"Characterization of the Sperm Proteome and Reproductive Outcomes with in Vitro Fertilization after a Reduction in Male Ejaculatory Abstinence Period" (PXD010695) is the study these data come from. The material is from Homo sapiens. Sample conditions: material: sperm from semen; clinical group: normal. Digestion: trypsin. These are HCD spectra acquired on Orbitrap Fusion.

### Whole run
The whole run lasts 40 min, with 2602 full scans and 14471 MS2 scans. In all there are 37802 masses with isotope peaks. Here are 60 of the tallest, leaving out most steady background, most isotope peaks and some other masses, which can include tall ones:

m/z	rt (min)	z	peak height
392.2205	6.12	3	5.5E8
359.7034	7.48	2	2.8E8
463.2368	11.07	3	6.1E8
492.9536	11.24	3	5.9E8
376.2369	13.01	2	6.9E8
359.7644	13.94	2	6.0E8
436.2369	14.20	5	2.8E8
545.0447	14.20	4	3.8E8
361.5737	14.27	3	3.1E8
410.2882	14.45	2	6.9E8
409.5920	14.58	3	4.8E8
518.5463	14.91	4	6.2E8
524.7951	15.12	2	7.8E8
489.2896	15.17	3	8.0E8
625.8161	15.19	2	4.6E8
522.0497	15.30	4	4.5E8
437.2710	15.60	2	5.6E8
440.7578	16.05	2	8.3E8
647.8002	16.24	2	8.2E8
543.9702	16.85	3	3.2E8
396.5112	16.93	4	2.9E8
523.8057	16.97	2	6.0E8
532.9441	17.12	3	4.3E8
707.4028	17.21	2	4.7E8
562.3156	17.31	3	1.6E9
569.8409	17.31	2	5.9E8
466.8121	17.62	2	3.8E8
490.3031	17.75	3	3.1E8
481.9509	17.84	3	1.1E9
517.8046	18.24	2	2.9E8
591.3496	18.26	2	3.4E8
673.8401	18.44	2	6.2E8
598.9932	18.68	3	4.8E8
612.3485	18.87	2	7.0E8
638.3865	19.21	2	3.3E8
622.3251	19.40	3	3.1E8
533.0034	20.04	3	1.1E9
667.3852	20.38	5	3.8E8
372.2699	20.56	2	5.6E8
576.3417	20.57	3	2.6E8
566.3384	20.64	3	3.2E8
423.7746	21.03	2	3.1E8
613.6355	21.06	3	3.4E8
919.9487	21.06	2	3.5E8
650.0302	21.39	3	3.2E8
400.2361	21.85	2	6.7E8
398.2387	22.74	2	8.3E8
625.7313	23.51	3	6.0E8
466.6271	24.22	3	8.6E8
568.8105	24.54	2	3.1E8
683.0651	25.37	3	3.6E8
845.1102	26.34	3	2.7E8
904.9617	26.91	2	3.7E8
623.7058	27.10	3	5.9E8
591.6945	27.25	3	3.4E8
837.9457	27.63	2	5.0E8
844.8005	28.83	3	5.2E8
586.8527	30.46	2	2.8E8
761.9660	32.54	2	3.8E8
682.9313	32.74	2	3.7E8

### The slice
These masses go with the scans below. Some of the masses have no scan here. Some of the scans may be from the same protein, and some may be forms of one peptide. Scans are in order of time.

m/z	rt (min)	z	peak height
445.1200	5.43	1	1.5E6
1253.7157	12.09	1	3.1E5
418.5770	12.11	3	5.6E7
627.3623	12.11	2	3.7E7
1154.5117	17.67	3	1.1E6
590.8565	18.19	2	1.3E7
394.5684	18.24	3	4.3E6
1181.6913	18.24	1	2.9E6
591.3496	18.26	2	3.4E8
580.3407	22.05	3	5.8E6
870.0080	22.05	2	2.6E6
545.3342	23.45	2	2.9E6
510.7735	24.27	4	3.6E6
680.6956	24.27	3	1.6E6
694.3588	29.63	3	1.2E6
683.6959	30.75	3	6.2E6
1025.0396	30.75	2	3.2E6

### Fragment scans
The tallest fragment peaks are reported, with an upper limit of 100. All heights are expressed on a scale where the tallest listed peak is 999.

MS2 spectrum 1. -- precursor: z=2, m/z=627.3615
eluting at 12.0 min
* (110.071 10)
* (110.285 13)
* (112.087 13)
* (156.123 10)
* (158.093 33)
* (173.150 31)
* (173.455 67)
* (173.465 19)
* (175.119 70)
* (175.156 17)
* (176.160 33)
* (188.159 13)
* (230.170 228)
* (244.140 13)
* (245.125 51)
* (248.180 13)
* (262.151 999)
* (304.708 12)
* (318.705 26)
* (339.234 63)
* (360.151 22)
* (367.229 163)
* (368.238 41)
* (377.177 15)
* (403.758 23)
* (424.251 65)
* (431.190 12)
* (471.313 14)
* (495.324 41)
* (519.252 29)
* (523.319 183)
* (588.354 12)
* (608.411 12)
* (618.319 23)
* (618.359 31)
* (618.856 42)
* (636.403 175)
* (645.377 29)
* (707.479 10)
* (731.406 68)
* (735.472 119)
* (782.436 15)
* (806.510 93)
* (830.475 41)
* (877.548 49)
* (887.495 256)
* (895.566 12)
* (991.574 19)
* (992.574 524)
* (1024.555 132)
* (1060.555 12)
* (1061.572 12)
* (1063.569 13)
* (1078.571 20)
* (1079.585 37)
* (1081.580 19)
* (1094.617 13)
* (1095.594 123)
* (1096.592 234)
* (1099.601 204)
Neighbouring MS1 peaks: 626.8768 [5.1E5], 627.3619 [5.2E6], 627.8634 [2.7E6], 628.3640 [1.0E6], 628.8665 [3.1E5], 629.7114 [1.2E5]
Likeliest peptide: (tmt)-HGVIVAADSR (99%)
Ions assigned: y1 = 175.119; y2 = 262.151; y3 = 377.177; y5 = 519.252; y6 = 618.319; y7 = 731.406; y8 = 830.475; y9 = 887.495; b1 = 367.229; b2 = 424.251; b3 = 523.319; b4 = 636.403; b5 = 735.472; b5++ = 368.238; b6 = 806.510; b6++ = 403.758; b7 = 877.548; b8 = 992.574; y1-NH3 = 158.093; y2-H2O = 244.140; y2-NH3 = 245.125; y3-NH3 = 360.151; y4-NH3 = 431.190; a1 = 339.234; a3 = 495.324; a4 = 608.411; a5 = 707.479; precursor-H2O++ = 618.359; immonium H = 110.071; immonium R-NH3 = 112.087; whole tag = 230.170; precursor-H2O++ iso1 = 618.856

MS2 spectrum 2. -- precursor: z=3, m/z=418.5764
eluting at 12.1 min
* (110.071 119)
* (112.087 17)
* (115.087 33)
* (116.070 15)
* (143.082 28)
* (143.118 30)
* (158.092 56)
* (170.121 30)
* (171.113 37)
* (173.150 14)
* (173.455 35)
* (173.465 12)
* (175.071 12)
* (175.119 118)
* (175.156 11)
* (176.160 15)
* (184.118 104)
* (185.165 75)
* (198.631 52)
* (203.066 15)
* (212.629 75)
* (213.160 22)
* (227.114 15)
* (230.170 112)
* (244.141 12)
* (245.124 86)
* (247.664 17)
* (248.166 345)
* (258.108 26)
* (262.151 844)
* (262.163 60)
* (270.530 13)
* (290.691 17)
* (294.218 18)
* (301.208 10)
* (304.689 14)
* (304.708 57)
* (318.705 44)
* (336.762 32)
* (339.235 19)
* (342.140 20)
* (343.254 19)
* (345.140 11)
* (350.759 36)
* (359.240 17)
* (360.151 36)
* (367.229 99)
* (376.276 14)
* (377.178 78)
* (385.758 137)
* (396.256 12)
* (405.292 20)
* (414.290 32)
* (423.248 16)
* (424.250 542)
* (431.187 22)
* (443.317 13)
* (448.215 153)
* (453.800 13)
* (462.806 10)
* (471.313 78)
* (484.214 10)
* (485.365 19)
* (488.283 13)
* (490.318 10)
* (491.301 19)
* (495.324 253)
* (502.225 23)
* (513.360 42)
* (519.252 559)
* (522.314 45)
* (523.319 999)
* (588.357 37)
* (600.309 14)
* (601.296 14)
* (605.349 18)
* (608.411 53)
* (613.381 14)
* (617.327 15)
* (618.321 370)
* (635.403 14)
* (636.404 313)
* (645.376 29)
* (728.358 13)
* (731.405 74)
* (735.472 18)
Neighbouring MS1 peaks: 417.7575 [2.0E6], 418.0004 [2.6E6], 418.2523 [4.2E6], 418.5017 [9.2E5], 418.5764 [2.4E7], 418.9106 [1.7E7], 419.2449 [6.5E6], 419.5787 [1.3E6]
The same neutral mass as scan 1, at another charge and at about the same time. Recurring here: scan 1's b4, b5, y1, y2, y3, y5, y6 and y7.
Likeliest peptide: (tmt)-HGVIVAADSR (99%)
Ions assigned: y1 = 175.119; y2 = 262.151; y3 = 377.178; y4 = 448.215; y5 = 519.252; y6 = 618.321; y7 = 731.405; b1 = 367.229; b1++ = 184.118; b2 = 424.250; b2++ = 212.629; b3 = 523.319; b3++ = 262.163; b4 = 636.404; b4++ = 318.705; b5 = 735.472; y1-NH3 = 158.092; y2-H2O = 244.141; y2-NH3 = 245.124; y3-NH3 = 360.151; y4-NH3 = 431.187; y5-NH3 = 502.225; y6-H2O = 600.309; y6-NH3 = 601.296; a1 = 339.235; a2 = 396.256; a3 = 495.324; a4 = 608.411; internal AA-CO = 115.087; internal AA = 143.082; internal VA-CO = 143.118; internal VA = 171.113; internal DS-CO = 175.071; internal VI-CO = 185.165; internal DS = 203.066; internal VI = 213.160; internal AAD = 258.108; internal AADS = 345.140; immonium H = 110.071; immonium R-NH3 = 112.087; whole tag = 230.170

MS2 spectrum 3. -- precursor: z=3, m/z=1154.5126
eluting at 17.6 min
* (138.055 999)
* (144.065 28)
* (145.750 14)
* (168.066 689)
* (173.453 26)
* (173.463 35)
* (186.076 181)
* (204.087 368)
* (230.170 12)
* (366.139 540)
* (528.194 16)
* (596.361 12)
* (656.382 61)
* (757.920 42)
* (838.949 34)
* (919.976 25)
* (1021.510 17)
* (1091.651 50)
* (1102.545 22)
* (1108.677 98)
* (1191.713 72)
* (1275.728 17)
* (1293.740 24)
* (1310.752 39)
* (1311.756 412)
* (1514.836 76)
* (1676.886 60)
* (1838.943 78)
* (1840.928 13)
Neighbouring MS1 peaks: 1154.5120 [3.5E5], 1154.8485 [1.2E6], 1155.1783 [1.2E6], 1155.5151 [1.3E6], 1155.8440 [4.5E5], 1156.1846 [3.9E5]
Likeliest peptide: no peptide assigned

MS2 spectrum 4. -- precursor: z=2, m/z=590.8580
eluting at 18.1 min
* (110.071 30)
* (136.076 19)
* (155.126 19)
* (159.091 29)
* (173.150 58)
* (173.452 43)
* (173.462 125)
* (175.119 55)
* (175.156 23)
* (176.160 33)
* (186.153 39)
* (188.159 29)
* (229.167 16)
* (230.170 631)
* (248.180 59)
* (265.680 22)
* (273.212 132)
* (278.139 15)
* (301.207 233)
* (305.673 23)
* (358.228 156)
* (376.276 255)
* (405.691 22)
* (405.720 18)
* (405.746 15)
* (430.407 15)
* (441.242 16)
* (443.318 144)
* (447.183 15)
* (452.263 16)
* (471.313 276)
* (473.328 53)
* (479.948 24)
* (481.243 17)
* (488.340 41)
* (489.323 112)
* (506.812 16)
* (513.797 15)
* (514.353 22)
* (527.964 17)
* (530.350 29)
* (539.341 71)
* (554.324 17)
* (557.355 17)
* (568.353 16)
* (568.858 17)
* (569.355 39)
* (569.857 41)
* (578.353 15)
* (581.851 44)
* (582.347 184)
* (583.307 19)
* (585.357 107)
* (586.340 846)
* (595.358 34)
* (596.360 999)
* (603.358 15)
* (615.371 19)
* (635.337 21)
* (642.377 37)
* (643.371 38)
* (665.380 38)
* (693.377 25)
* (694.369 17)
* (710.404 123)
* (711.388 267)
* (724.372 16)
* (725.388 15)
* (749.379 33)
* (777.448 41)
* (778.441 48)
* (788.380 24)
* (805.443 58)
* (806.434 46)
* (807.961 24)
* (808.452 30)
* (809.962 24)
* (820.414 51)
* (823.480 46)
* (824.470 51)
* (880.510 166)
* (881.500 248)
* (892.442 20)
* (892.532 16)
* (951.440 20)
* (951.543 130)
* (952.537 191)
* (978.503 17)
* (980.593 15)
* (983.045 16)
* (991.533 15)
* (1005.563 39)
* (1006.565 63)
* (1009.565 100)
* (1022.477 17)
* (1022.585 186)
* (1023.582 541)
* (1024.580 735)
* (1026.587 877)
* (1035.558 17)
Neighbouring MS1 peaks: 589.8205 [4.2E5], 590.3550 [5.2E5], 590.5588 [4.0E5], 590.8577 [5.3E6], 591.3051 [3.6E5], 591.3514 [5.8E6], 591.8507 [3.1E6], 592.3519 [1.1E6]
Likeliest peptide: (tmt)-AGLNGYK(tmt) (99%)
Ions assigned: y1 = 376.276; y2 = 539.341; y3 = 596.360; y4 = 710.404; y5 = 823.480; y6 = 880.510; b1 = 301.207; b2 = 358.228; b3 = 471.313; b4 = 585.357; b5 = 642.377; b6 = 805.443; y3-H2O = 578.353; y4-NH3 = 693.377; a1 = 273.212; a3 = 443.318; a6 = 777.448; precursor-H2O++ = 581.851; precursor-NH3++ = 582.347; immonium Y = 136.076; whole tag = 230.170

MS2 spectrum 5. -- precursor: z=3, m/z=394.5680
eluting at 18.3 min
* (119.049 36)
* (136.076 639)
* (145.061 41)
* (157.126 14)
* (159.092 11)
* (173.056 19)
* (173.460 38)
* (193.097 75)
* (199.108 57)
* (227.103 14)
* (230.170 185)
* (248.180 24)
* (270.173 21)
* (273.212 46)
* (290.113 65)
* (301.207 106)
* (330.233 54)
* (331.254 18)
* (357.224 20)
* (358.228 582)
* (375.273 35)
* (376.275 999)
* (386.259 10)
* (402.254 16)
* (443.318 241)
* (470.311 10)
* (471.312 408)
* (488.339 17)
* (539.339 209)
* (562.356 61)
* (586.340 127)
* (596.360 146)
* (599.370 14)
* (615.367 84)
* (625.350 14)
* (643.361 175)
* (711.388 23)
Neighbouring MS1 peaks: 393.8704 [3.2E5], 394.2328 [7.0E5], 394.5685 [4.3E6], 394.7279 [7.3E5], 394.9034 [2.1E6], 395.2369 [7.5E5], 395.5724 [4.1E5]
Compared with scan 4, the neutral mass is about 0.98 Da heavier. Shared peaks include scan 4's b1, b2, b3, y1, y2 and y3. Moved by the same mass: that scan's b4 to 586.340, b5 to 643.361, y4 to 711.388.
Likeliest peptide: (tmt)-AGLN(deam)GYK(tmt) (99%)
Ions assigned: y1 = 376.275; y2 = 539.339; y2++ = 270.173; y3 = 596.360; y4 = 711.388; b1 = 301.207; b2 = 358.228; b3 = 471.312; b4 = 586.340; b5 = 643.361; b5-H2O = 625.350; a1 = 273.212; a2 = 330.233; a3 = 443.318; a5 = 615.367; internal N(deam)G-CO = 145.061; internal N(deam)G = 173.056; immonium Y = 136.076; whole tag = 230.170

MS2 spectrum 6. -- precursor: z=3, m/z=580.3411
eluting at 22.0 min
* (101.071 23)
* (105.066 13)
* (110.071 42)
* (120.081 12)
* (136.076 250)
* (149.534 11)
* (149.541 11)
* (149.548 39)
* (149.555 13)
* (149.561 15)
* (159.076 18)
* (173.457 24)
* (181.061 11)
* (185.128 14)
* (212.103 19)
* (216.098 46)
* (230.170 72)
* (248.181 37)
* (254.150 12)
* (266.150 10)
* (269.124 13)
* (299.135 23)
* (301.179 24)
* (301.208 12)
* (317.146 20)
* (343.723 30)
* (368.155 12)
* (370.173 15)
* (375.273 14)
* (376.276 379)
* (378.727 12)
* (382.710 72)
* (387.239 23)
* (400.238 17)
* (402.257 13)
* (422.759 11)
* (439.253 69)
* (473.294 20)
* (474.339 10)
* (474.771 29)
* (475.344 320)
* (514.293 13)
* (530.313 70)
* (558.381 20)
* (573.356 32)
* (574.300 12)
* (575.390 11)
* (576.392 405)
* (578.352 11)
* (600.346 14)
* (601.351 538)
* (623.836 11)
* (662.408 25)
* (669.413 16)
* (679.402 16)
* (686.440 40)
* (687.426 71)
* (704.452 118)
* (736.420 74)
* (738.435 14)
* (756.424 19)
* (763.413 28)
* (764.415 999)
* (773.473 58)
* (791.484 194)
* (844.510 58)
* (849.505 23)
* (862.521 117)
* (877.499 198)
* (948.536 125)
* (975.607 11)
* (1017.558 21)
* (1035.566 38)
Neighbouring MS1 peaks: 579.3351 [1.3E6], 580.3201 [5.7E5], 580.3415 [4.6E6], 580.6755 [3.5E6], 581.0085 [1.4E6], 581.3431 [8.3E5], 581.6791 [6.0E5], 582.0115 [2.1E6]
Likeliest peptide: (tmt)-ATAGAYIASQTVK(tmt) (99%)
Ions assigned: y1 = 376.276; y2 = 475.344; y3 = 576.392; y4 = 704.452; y5 = 791.484; y6 = 862.521; y7 = 975.607; b1 = 301.208; b2 = 402.257; b3 = 473.294; b4 = 530.313; b5 = 601.351; b6 = 764.415; b7 = 877.499; b8 = 948.536; b9 = 1035.566; y3-H2O = 558.381; y4-H2O = 686.440; y4-NH3 = 687.426; y4-H2O++ = 343.723; y5-H2O = 773.473; y5-H2O++ = 387.239; y6-H2O = 844.510; y6-H2O++ = 422.759; b9-H2O = 1017.558; a5 = 573.356; a6 = 736.420; a7 = 849.505; internal AS = 159.076; internal IA = 185.128; internal SQ = 216.098; internal SQT-H2O = 299.135; internal SQT = 317.146; immonium Q = 101.071; immonium Y = 136.076; whole tag = 230.170

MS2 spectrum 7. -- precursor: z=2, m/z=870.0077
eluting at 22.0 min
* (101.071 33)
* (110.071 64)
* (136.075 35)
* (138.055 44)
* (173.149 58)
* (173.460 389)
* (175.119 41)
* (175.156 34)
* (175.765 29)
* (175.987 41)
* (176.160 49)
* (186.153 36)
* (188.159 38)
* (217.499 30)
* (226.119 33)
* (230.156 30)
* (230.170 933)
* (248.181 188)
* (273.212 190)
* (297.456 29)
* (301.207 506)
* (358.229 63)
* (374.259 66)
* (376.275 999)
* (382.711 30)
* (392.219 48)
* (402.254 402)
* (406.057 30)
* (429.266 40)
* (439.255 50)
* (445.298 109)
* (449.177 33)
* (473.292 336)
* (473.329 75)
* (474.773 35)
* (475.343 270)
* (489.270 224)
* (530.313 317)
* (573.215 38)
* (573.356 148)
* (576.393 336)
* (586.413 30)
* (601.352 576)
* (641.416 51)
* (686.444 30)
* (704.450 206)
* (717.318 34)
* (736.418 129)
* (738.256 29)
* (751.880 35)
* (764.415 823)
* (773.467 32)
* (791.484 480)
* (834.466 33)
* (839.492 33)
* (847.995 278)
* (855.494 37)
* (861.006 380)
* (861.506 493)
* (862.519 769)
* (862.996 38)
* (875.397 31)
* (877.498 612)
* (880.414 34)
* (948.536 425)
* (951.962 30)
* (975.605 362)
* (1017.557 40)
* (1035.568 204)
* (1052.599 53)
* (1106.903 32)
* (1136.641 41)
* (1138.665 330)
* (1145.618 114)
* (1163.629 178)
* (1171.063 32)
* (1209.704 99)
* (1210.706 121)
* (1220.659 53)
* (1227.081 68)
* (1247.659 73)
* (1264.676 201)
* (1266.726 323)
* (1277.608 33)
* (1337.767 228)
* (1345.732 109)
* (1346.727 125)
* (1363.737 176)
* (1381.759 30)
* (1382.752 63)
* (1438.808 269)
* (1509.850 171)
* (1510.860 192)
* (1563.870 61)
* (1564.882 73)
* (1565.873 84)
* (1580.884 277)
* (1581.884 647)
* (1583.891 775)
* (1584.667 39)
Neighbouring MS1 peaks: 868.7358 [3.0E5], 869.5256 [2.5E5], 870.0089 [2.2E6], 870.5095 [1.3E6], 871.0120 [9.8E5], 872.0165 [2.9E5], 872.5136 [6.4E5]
The same neutral mass as scan 6, in a different charge state and at about the same time. Shared peaks include scan 6's b9, y1, y2, y3, y4, y5, y6 and y7.
Likeliest peptide: (tmt)-ATAGAYIASQTVK(tmt) (99%)
Ions assigned: y1 = 376.275; y2 = 475.343; y3 = 576.393; y4 = 704.450; y5 = 791.484; y6 = 862.519; y7 = 975.605; y8 = 1138.665; y9 = 1209.704; y10 = 1266.726; y11 = 1337.767; y12 = 1438.808; b1 = 301.207; b2 = 402.254; b3 = 473.292; b4 = 530.313; b5 = 601.352; b6 = 764.415; b7 = 877.498; b8 = 948.536; b9 = 1035.568; b10 = 1163.629; b11 = 1264.676; b12 = 1363.737; y4-H2O = 686.444; y5-H2O = 773.467; b9-H2O = 1017.557; b10-H2O = 1145.618; b12-H2O = 1345.732; b12-NH3 = 1346.727; a1 = 273.212; a2 = 374.259; a3 = 445.298; a5 = 573.356; a6 = 736.418; precursor-H2O++ = 861.006; immonium Q = 101.071; immonium Y = 136.075; whole tag = 230.170; precursor-H2O++ iso1 = 861.506; y9 iso1 = 1210.706

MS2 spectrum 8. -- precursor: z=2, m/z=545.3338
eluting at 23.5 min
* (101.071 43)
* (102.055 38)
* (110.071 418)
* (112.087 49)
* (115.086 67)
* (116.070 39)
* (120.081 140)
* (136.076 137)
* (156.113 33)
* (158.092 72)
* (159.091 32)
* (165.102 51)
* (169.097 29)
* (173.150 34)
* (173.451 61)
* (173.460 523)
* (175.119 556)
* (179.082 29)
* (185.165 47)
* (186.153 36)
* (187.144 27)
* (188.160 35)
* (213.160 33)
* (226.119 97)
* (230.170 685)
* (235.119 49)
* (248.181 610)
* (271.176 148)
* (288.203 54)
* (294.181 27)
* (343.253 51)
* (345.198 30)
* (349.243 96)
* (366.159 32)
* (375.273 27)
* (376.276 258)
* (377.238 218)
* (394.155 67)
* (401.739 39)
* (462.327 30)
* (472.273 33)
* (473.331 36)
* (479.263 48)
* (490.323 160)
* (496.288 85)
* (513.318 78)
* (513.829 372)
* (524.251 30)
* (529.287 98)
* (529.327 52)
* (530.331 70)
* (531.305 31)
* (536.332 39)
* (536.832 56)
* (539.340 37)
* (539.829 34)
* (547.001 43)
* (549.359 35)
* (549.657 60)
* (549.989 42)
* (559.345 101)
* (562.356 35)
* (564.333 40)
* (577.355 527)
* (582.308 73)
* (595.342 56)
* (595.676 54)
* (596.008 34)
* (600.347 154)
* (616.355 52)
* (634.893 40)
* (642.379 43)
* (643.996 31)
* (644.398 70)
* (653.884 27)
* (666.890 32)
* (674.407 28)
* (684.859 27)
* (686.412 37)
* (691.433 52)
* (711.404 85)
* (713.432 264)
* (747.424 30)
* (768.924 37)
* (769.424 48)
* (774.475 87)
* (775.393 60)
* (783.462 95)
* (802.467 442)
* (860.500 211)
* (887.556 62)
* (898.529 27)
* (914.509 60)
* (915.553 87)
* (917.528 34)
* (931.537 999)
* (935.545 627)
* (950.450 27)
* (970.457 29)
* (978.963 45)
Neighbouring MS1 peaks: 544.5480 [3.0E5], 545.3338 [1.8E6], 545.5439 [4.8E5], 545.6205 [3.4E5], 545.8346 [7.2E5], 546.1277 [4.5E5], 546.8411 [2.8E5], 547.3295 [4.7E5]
Likeliest peptide: (tmt)-FISPQLR (99%)
Ions assigned: y1 = 175.119; y2 = 288.203; y4 = 513.318; y5 = 600.347; y6 = 713.432; b1 = 377.238; b2 = 490.323; b3 = 577.355; b4 = 674.407; b5 = 802.467; b6 = 915.553; y1-NH3 = 158.092; y2-NH3 = 271.176; y4-NH3 = 496.288; b3-H2O = 559.345; b6-NH3 = 898.529; a1 = 349.243; a2 = 462.327; a3 = 549.359; a5 = 774.475; a6 = 887.556; precursor-H2O++ = 536.332; immonium Q = 101.071; immonium R-NH3 = 112.087; immonium F = 120.081; whole tag = 230.170

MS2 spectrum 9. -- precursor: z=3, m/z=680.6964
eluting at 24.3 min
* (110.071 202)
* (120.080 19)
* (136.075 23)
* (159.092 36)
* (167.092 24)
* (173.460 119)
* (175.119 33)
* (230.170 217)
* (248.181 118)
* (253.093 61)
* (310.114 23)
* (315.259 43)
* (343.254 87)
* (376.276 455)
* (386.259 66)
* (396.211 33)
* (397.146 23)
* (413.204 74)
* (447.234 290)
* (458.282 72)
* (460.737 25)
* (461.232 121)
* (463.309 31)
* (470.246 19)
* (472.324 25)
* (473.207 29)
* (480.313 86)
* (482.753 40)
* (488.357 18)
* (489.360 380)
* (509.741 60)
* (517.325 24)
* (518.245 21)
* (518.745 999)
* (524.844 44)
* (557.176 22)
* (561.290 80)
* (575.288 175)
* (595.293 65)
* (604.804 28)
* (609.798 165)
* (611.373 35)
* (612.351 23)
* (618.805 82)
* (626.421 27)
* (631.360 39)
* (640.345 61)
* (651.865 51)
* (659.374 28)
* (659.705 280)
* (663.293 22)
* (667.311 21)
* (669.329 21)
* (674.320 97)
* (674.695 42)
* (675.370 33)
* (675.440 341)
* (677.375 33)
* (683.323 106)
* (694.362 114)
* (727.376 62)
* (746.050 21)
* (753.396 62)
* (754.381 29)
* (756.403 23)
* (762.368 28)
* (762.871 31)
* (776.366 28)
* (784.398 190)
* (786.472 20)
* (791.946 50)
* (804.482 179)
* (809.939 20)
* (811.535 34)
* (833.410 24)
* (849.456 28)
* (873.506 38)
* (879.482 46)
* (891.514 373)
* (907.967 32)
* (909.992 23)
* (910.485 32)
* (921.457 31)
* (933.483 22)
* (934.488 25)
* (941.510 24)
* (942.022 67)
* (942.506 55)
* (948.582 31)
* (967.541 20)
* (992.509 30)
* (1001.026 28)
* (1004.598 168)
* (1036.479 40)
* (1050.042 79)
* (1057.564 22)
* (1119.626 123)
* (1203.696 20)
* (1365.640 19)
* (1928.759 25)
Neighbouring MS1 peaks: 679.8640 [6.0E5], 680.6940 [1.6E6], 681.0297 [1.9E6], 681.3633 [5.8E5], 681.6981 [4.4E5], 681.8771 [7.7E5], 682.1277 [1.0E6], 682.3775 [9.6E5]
Likeliest peptide: (tmt)-LHC(cam)SGHDLSEWLK(tmt) (99%)
Ions assigned: y1 = 376.276; y2 = 489.360; y3 = 675.440; y4 = 804.482; y5 = 891.514; y6 = 1004.598; y7 = 1119.626; b1 = 343.254; b2 = 480.313; b3 = 640.345; b4 = 727.376; b5 = 784.398; b6 = 921.457; b6++ = 461.232; b7 = 1036.479; b7++ = 518.745; b8++ = 575.288; b9++ = 618.805; b10 = 1365.640; b10++ = 683.323; b11++ = 776.366; y4-H2O = 786.472; y5-H2O = 873.506; b7-H2O++ = 509.741; b9-H2O++ = 609.798; b10-H2O++ = 674.320; a1 = 315.259; a3 = 612.351; a5 = 756.403; precursor-H2O+++ = 674.695; internal HD = 253.093; internal GHD = 310.114; internal SGHD = 397.146; immonium H = 110.071; immonium W = 159.092; whole tag = 230.170

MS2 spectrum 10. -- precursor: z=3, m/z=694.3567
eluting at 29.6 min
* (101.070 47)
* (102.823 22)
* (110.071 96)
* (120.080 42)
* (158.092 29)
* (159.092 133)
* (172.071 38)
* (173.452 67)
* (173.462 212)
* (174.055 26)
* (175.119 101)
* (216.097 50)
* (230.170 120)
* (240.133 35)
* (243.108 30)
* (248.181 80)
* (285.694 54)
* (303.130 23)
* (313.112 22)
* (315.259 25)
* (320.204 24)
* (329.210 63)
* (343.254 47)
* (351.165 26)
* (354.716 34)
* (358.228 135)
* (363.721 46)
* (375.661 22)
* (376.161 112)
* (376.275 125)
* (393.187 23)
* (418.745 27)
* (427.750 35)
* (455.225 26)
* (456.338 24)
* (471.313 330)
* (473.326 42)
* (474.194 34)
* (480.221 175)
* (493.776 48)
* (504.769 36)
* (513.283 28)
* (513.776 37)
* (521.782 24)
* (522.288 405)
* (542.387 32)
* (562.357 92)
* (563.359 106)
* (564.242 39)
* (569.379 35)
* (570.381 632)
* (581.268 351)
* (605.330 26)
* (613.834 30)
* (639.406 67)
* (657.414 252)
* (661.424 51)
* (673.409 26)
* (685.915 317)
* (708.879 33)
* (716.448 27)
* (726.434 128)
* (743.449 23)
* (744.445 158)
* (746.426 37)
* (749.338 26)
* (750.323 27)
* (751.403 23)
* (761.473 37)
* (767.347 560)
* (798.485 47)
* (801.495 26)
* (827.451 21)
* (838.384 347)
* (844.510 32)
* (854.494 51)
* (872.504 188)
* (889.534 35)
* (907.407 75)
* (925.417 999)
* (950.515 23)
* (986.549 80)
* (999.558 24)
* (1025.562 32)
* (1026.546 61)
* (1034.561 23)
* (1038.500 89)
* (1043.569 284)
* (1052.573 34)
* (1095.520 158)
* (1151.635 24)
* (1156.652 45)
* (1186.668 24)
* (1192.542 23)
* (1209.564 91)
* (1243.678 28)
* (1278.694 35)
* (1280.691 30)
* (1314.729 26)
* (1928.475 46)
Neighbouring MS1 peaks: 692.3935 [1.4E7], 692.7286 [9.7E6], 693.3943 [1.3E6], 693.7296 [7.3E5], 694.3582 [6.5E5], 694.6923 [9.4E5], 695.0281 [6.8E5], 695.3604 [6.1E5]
Likeliest peptide: (tmt)-QIVSSQNGLSAWTSW(diox)R (90%)
Ions assigned: y1 = 175.119; y2 = 393.187; y3 = 480.221; y4 = 581.268; y5 = 767.347; y6 = 838.384; y7 = 925.417; y8 = 1038.500; y9 = 1095.520; y10 = 1209.564; b1 = 358.228; b2 = 471.313; b3 = 570.381; b4 = 657.414; b5 = 744.445; b6 = 872.504; b7 = 986.549; b8 = 1043.569; b9 = 1156.652; b10 = 1243.678; b11 = 1314.729; y1-NH3 = 158.092; y2-NH3 = 376.161; y4-NH3 = 564.242; y5-H2O = 749.338; y5-NH3 = 750.323; y5-NH3++ = 375.661; y7-H2O = 907.407; y10-NH3 = 1192.542; b4-H2O = 639.406; b5-H2O = 726.434; b6-H2O = 854.494; b8-H2O = 1025.562; b8-NH3 = 1026.546; a3 = 542.387; a5 = 716.448; a6 = 844.510; internal NG = 172.071; internal SQ = 216.097; internal QN = 243.108; internal SSQ = 303.130; immonium Q = 101.070; immonium W = 159.092; whole tag = 230.170

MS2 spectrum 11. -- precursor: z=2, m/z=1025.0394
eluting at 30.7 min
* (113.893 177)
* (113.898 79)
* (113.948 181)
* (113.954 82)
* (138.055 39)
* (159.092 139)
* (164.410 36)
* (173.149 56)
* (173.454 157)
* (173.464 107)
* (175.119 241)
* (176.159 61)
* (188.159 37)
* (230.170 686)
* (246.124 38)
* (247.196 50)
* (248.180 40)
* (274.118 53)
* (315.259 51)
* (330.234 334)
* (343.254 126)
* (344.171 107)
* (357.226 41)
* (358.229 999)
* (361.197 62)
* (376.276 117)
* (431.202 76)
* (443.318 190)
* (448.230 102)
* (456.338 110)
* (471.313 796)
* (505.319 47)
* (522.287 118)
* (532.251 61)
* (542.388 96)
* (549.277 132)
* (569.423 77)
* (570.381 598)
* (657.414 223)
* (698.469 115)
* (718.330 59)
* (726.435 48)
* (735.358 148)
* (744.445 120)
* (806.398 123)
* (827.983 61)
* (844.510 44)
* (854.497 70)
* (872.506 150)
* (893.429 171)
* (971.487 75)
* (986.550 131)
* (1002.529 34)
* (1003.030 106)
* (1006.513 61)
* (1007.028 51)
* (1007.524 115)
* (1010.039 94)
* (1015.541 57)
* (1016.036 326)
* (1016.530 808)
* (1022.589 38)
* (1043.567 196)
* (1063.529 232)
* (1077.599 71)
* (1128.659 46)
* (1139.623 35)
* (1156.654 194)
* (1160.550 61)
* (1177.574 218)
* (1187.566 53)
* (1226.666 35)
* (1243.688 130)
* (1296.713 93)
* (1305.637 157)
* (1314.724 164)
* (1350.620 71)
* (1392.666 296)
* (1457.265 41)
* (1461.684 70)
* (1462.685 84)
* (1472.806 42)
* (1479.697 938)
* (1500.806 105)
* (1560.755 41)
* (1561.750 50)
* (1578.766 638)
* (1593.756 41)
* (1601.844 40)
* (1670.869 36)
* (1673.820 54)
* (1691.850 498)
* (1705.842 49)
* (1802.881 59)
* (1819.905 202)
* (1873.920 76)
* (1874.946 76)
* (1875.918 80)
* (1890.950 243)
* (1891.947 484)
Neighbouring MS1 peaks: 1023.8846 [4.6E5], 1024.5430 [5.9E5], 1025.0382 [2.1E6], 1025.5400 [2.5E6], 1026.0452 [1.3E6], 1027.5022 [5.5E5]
Against scan 10, this peptide measures about 31.98 Da lighter. Recurring here: that scan's b5, b6, b7, b8, b9, b10, b11 and y1. Moved by the same mass: that scan's y2 to 361.197, y3 to 448.230, y4 to 549.277, y5 to 735.358, y6 to 806.398.
Likeliest peptide: (tmt)-QIVSSQNGLSAWTSWR (99%)
Ions assigned: y1 = 175.119; y2 = 361.197; y3 = 448.230; y4 = 549.277; y5 = 735.358; y6 = 806.398; y7 = 893.429; y8 = 1006.513; y9 = 1063.529; y10 = 1177.574; y11 = 1305.637; y12 = 1392.666; y13 = 1479.697; y14 = 1578.766; y15 = 1691.850; b1 = 358.229; b2 = 471.313; b3 = 570.381; b4 = 657.414; b5 = 744.445; b6 = 872.506; b7 = 986.550; b8 = 1043.567; b9 = 1156.654; b10 = 1243.688; b11 = 1314.724; b12 = 1500.806; b13 = 1601.844; b15 = 1874.946; y2-NH3 = 344.171; y3-NH3 = 431.202; y4-NH3 = 532.251; y5-NH3 = 718.330; y10-NH3 = 1160.550; y13-H2O = 1461.684; y14-H2O = 1560.755; y14-NH3 = 1561.750; b5-H2O = 726.435; b6-H2O = 854.497; b9-NH3 = 1139.623; b10-NH3 = 1226.666; b11-H2O = 1296.713; b14-H2O = 1670.869; a1 = 330.234; a2 = 443.318; a3 = 542.388; a6 = 844.510; a9 = 1128.659; a12 = 1472.806; precursor-H2O++ = 1016.036; precursor-NH3++ = 1016.530; internal SW-CO = 246.124; internal SW = 274.118; immonium W = 159.092; whole tag = 230.170; y13-H2O iso1 = 1462.685

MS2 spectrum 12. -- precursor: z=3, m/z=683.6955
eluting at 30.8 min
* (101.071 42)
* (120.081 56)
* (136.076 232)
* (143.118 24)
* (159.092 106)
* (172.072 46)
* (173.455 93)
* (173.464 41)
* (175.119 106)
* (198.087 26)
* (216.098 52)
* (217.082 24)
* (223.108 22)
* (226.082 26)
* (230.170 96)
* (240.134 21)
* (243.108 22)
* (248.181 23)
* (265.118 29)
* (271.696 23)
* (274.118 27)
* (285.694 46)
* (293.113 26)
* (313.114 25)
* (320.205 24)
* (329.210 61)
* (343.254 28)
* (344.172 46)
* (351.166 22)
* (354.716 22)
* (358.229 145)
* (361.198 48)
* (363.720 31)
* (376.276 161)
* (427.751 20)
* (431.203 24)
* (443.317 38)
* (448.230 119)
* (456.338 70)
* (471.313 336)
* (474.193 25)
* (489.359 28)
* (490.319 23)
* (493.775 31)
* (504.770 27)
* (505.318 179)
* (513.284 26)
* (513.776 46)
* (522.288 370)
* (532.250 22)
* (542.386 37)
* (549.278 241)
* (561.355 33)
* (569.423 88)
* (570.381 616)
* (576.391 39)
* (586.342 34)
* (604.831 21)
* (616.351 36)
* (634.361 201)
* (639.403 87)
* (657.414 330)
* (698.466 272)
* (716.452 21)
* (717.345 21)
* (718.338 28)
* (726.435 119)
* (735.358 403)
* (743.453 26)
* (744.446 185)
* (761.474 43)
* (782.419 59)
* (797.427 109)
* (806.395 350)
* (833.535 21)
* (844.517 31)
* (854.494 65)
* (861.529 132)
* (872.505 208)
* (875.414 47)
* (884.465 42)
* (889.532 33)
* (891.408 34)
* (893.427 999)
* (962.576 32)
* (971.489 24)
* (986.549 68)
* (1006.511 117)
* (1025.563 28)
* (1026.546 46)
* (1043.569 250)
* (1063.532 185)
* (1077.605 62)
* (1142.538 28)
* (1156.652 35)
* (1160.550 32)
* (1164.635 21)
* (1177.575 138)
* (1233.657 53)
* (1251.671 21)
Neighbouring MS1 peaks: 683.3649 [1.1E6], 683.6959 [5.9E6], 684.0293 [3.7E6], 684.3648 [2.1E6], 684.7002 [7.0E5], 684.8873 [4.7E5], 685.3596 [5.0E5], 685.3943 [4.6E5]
Same neutral mass as scan 11, in a different charge state and at about the same time. The peaks in common include scan 11's y3, y4, y5, y6, y7, y8, y9 and y10.
Likeliest peptide: (tmt)-QIVSSQNGLSAWTSWR (99%)
Ions assigned: y1 = 175.119; y2 = 361.198; y3 = 448.230; y4 = 549.278; y5 = 735.358; y6 = 806.395; y7 = 893.427; y8 = 1006.511; y9 = 1063.532; y10 = 1177.575; b1 = 358.229; b2 = 471.313; b3 = 570.381; b4 = 657.414; b5 = 744.446; b6 = 872.505; b7 = 986.549; b8 = 1043.569; b9 = 1156.652; y2-NH3 = 344.172; y3-NH3 = 431.203; y4-NH3 = 532.250; y5-H2O = 717.345; y7-H2O = 875.414; y10-NH3 = 1160.550; b4-H2O = 639.403; b5-H2O = 726.435; b6-H2O = 854.494; b8-H2O = 1025.563; b8-NH3 = 1026.546; a2 = 443.317; a3 = 542.386; a5 = 716.452; internal NG = 172.072; internal SQ-H2O = 198.087; internal SQ = 216.098; internal QN = 243.108; internal SW = 274.118; immonium Q = 101.071; immonium W = 159.092; whole tag = 230.170
Further peaks fit a co-eluting peptide: (tmt)-LLLEYTDSSYEEK(tmt), 3+, precursor 683.37. Ions: y1 = 376.276; b2 = 456.338; y2 = 505.318; b3 = 569.423; y3 = 634.361; b4 = 698.466; y4 = 797.427; b5 = 861.529; b6 = 962.576; y6 = 971.489; b7 = 1077.605; b8 = 1164.635; b9 = 1251.671

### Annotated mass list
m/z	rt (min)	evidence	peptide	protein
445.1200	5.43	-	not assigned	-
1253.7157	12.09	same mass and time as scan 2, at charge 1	(tmt)-HGVIVAADSR	PSMB5
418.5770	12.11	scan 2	(tmt)-HGVIVAADSR	PSMB5
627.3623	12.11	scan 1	(tmt)-HGVIVAADSR	PSMB5
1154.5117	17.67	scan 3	not assigned	-
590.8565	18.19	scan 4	(tmt)-AGLNGYK(tmt)	SPACA5
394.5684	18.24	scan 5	(tmt)-AGLN(deam)GYK(tmt)	SPACA5
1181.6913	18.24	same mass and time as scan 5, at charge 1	(tmt)-AGLN(deam)GYK(tmt)	SPACA5
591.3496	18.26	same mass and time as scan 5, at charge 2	(tmt)-AGLN(deam)GYK(tmt)	SPACA5
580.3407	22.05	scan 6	(tmt)-ATAGAYIASQTVK(tmt)	PSMB5
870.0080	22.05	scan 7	(tmt)-ATAGAYIASQTVK(tmt)	PSMB5
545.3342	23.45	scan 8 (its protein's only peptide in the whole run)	(tmt)-FISPQLR	ANTXR1 (rests on one peptide)
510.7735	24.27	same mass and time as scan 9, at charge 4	(tmt)-LHC(cam)SGHDLSEWLK(tmt)	SPACA5
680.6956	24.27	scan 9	(tmt)-LHC(cam)SGHDLSEWLK(tmt)	SPACA5
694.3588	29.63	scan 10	(tmt)-QIVSSQNGLSAWTSW(diox)R	SPACA5
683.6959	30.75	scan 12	(tmt)-QIVSSQNGLSAWTSWR	SPACA5
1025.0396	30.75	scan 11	(tmt)-QIVSSQNGLSAWTSWR	SPACA5

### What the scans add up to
- Scans 1, 2, 6 and 7: 2 peptides of Proteasome subunit beta type-5 (PSMB5, P28074). These scans cover residues 69-91 of its 263 residues.
- Scans 4, 5, 9, 10, 11 and 12: 3 peptides of Sperm acrosome-associated protein 5 (SPACA5, Q96QH8). These scans cover residues 36-42 and 117-145 of its 159 residues.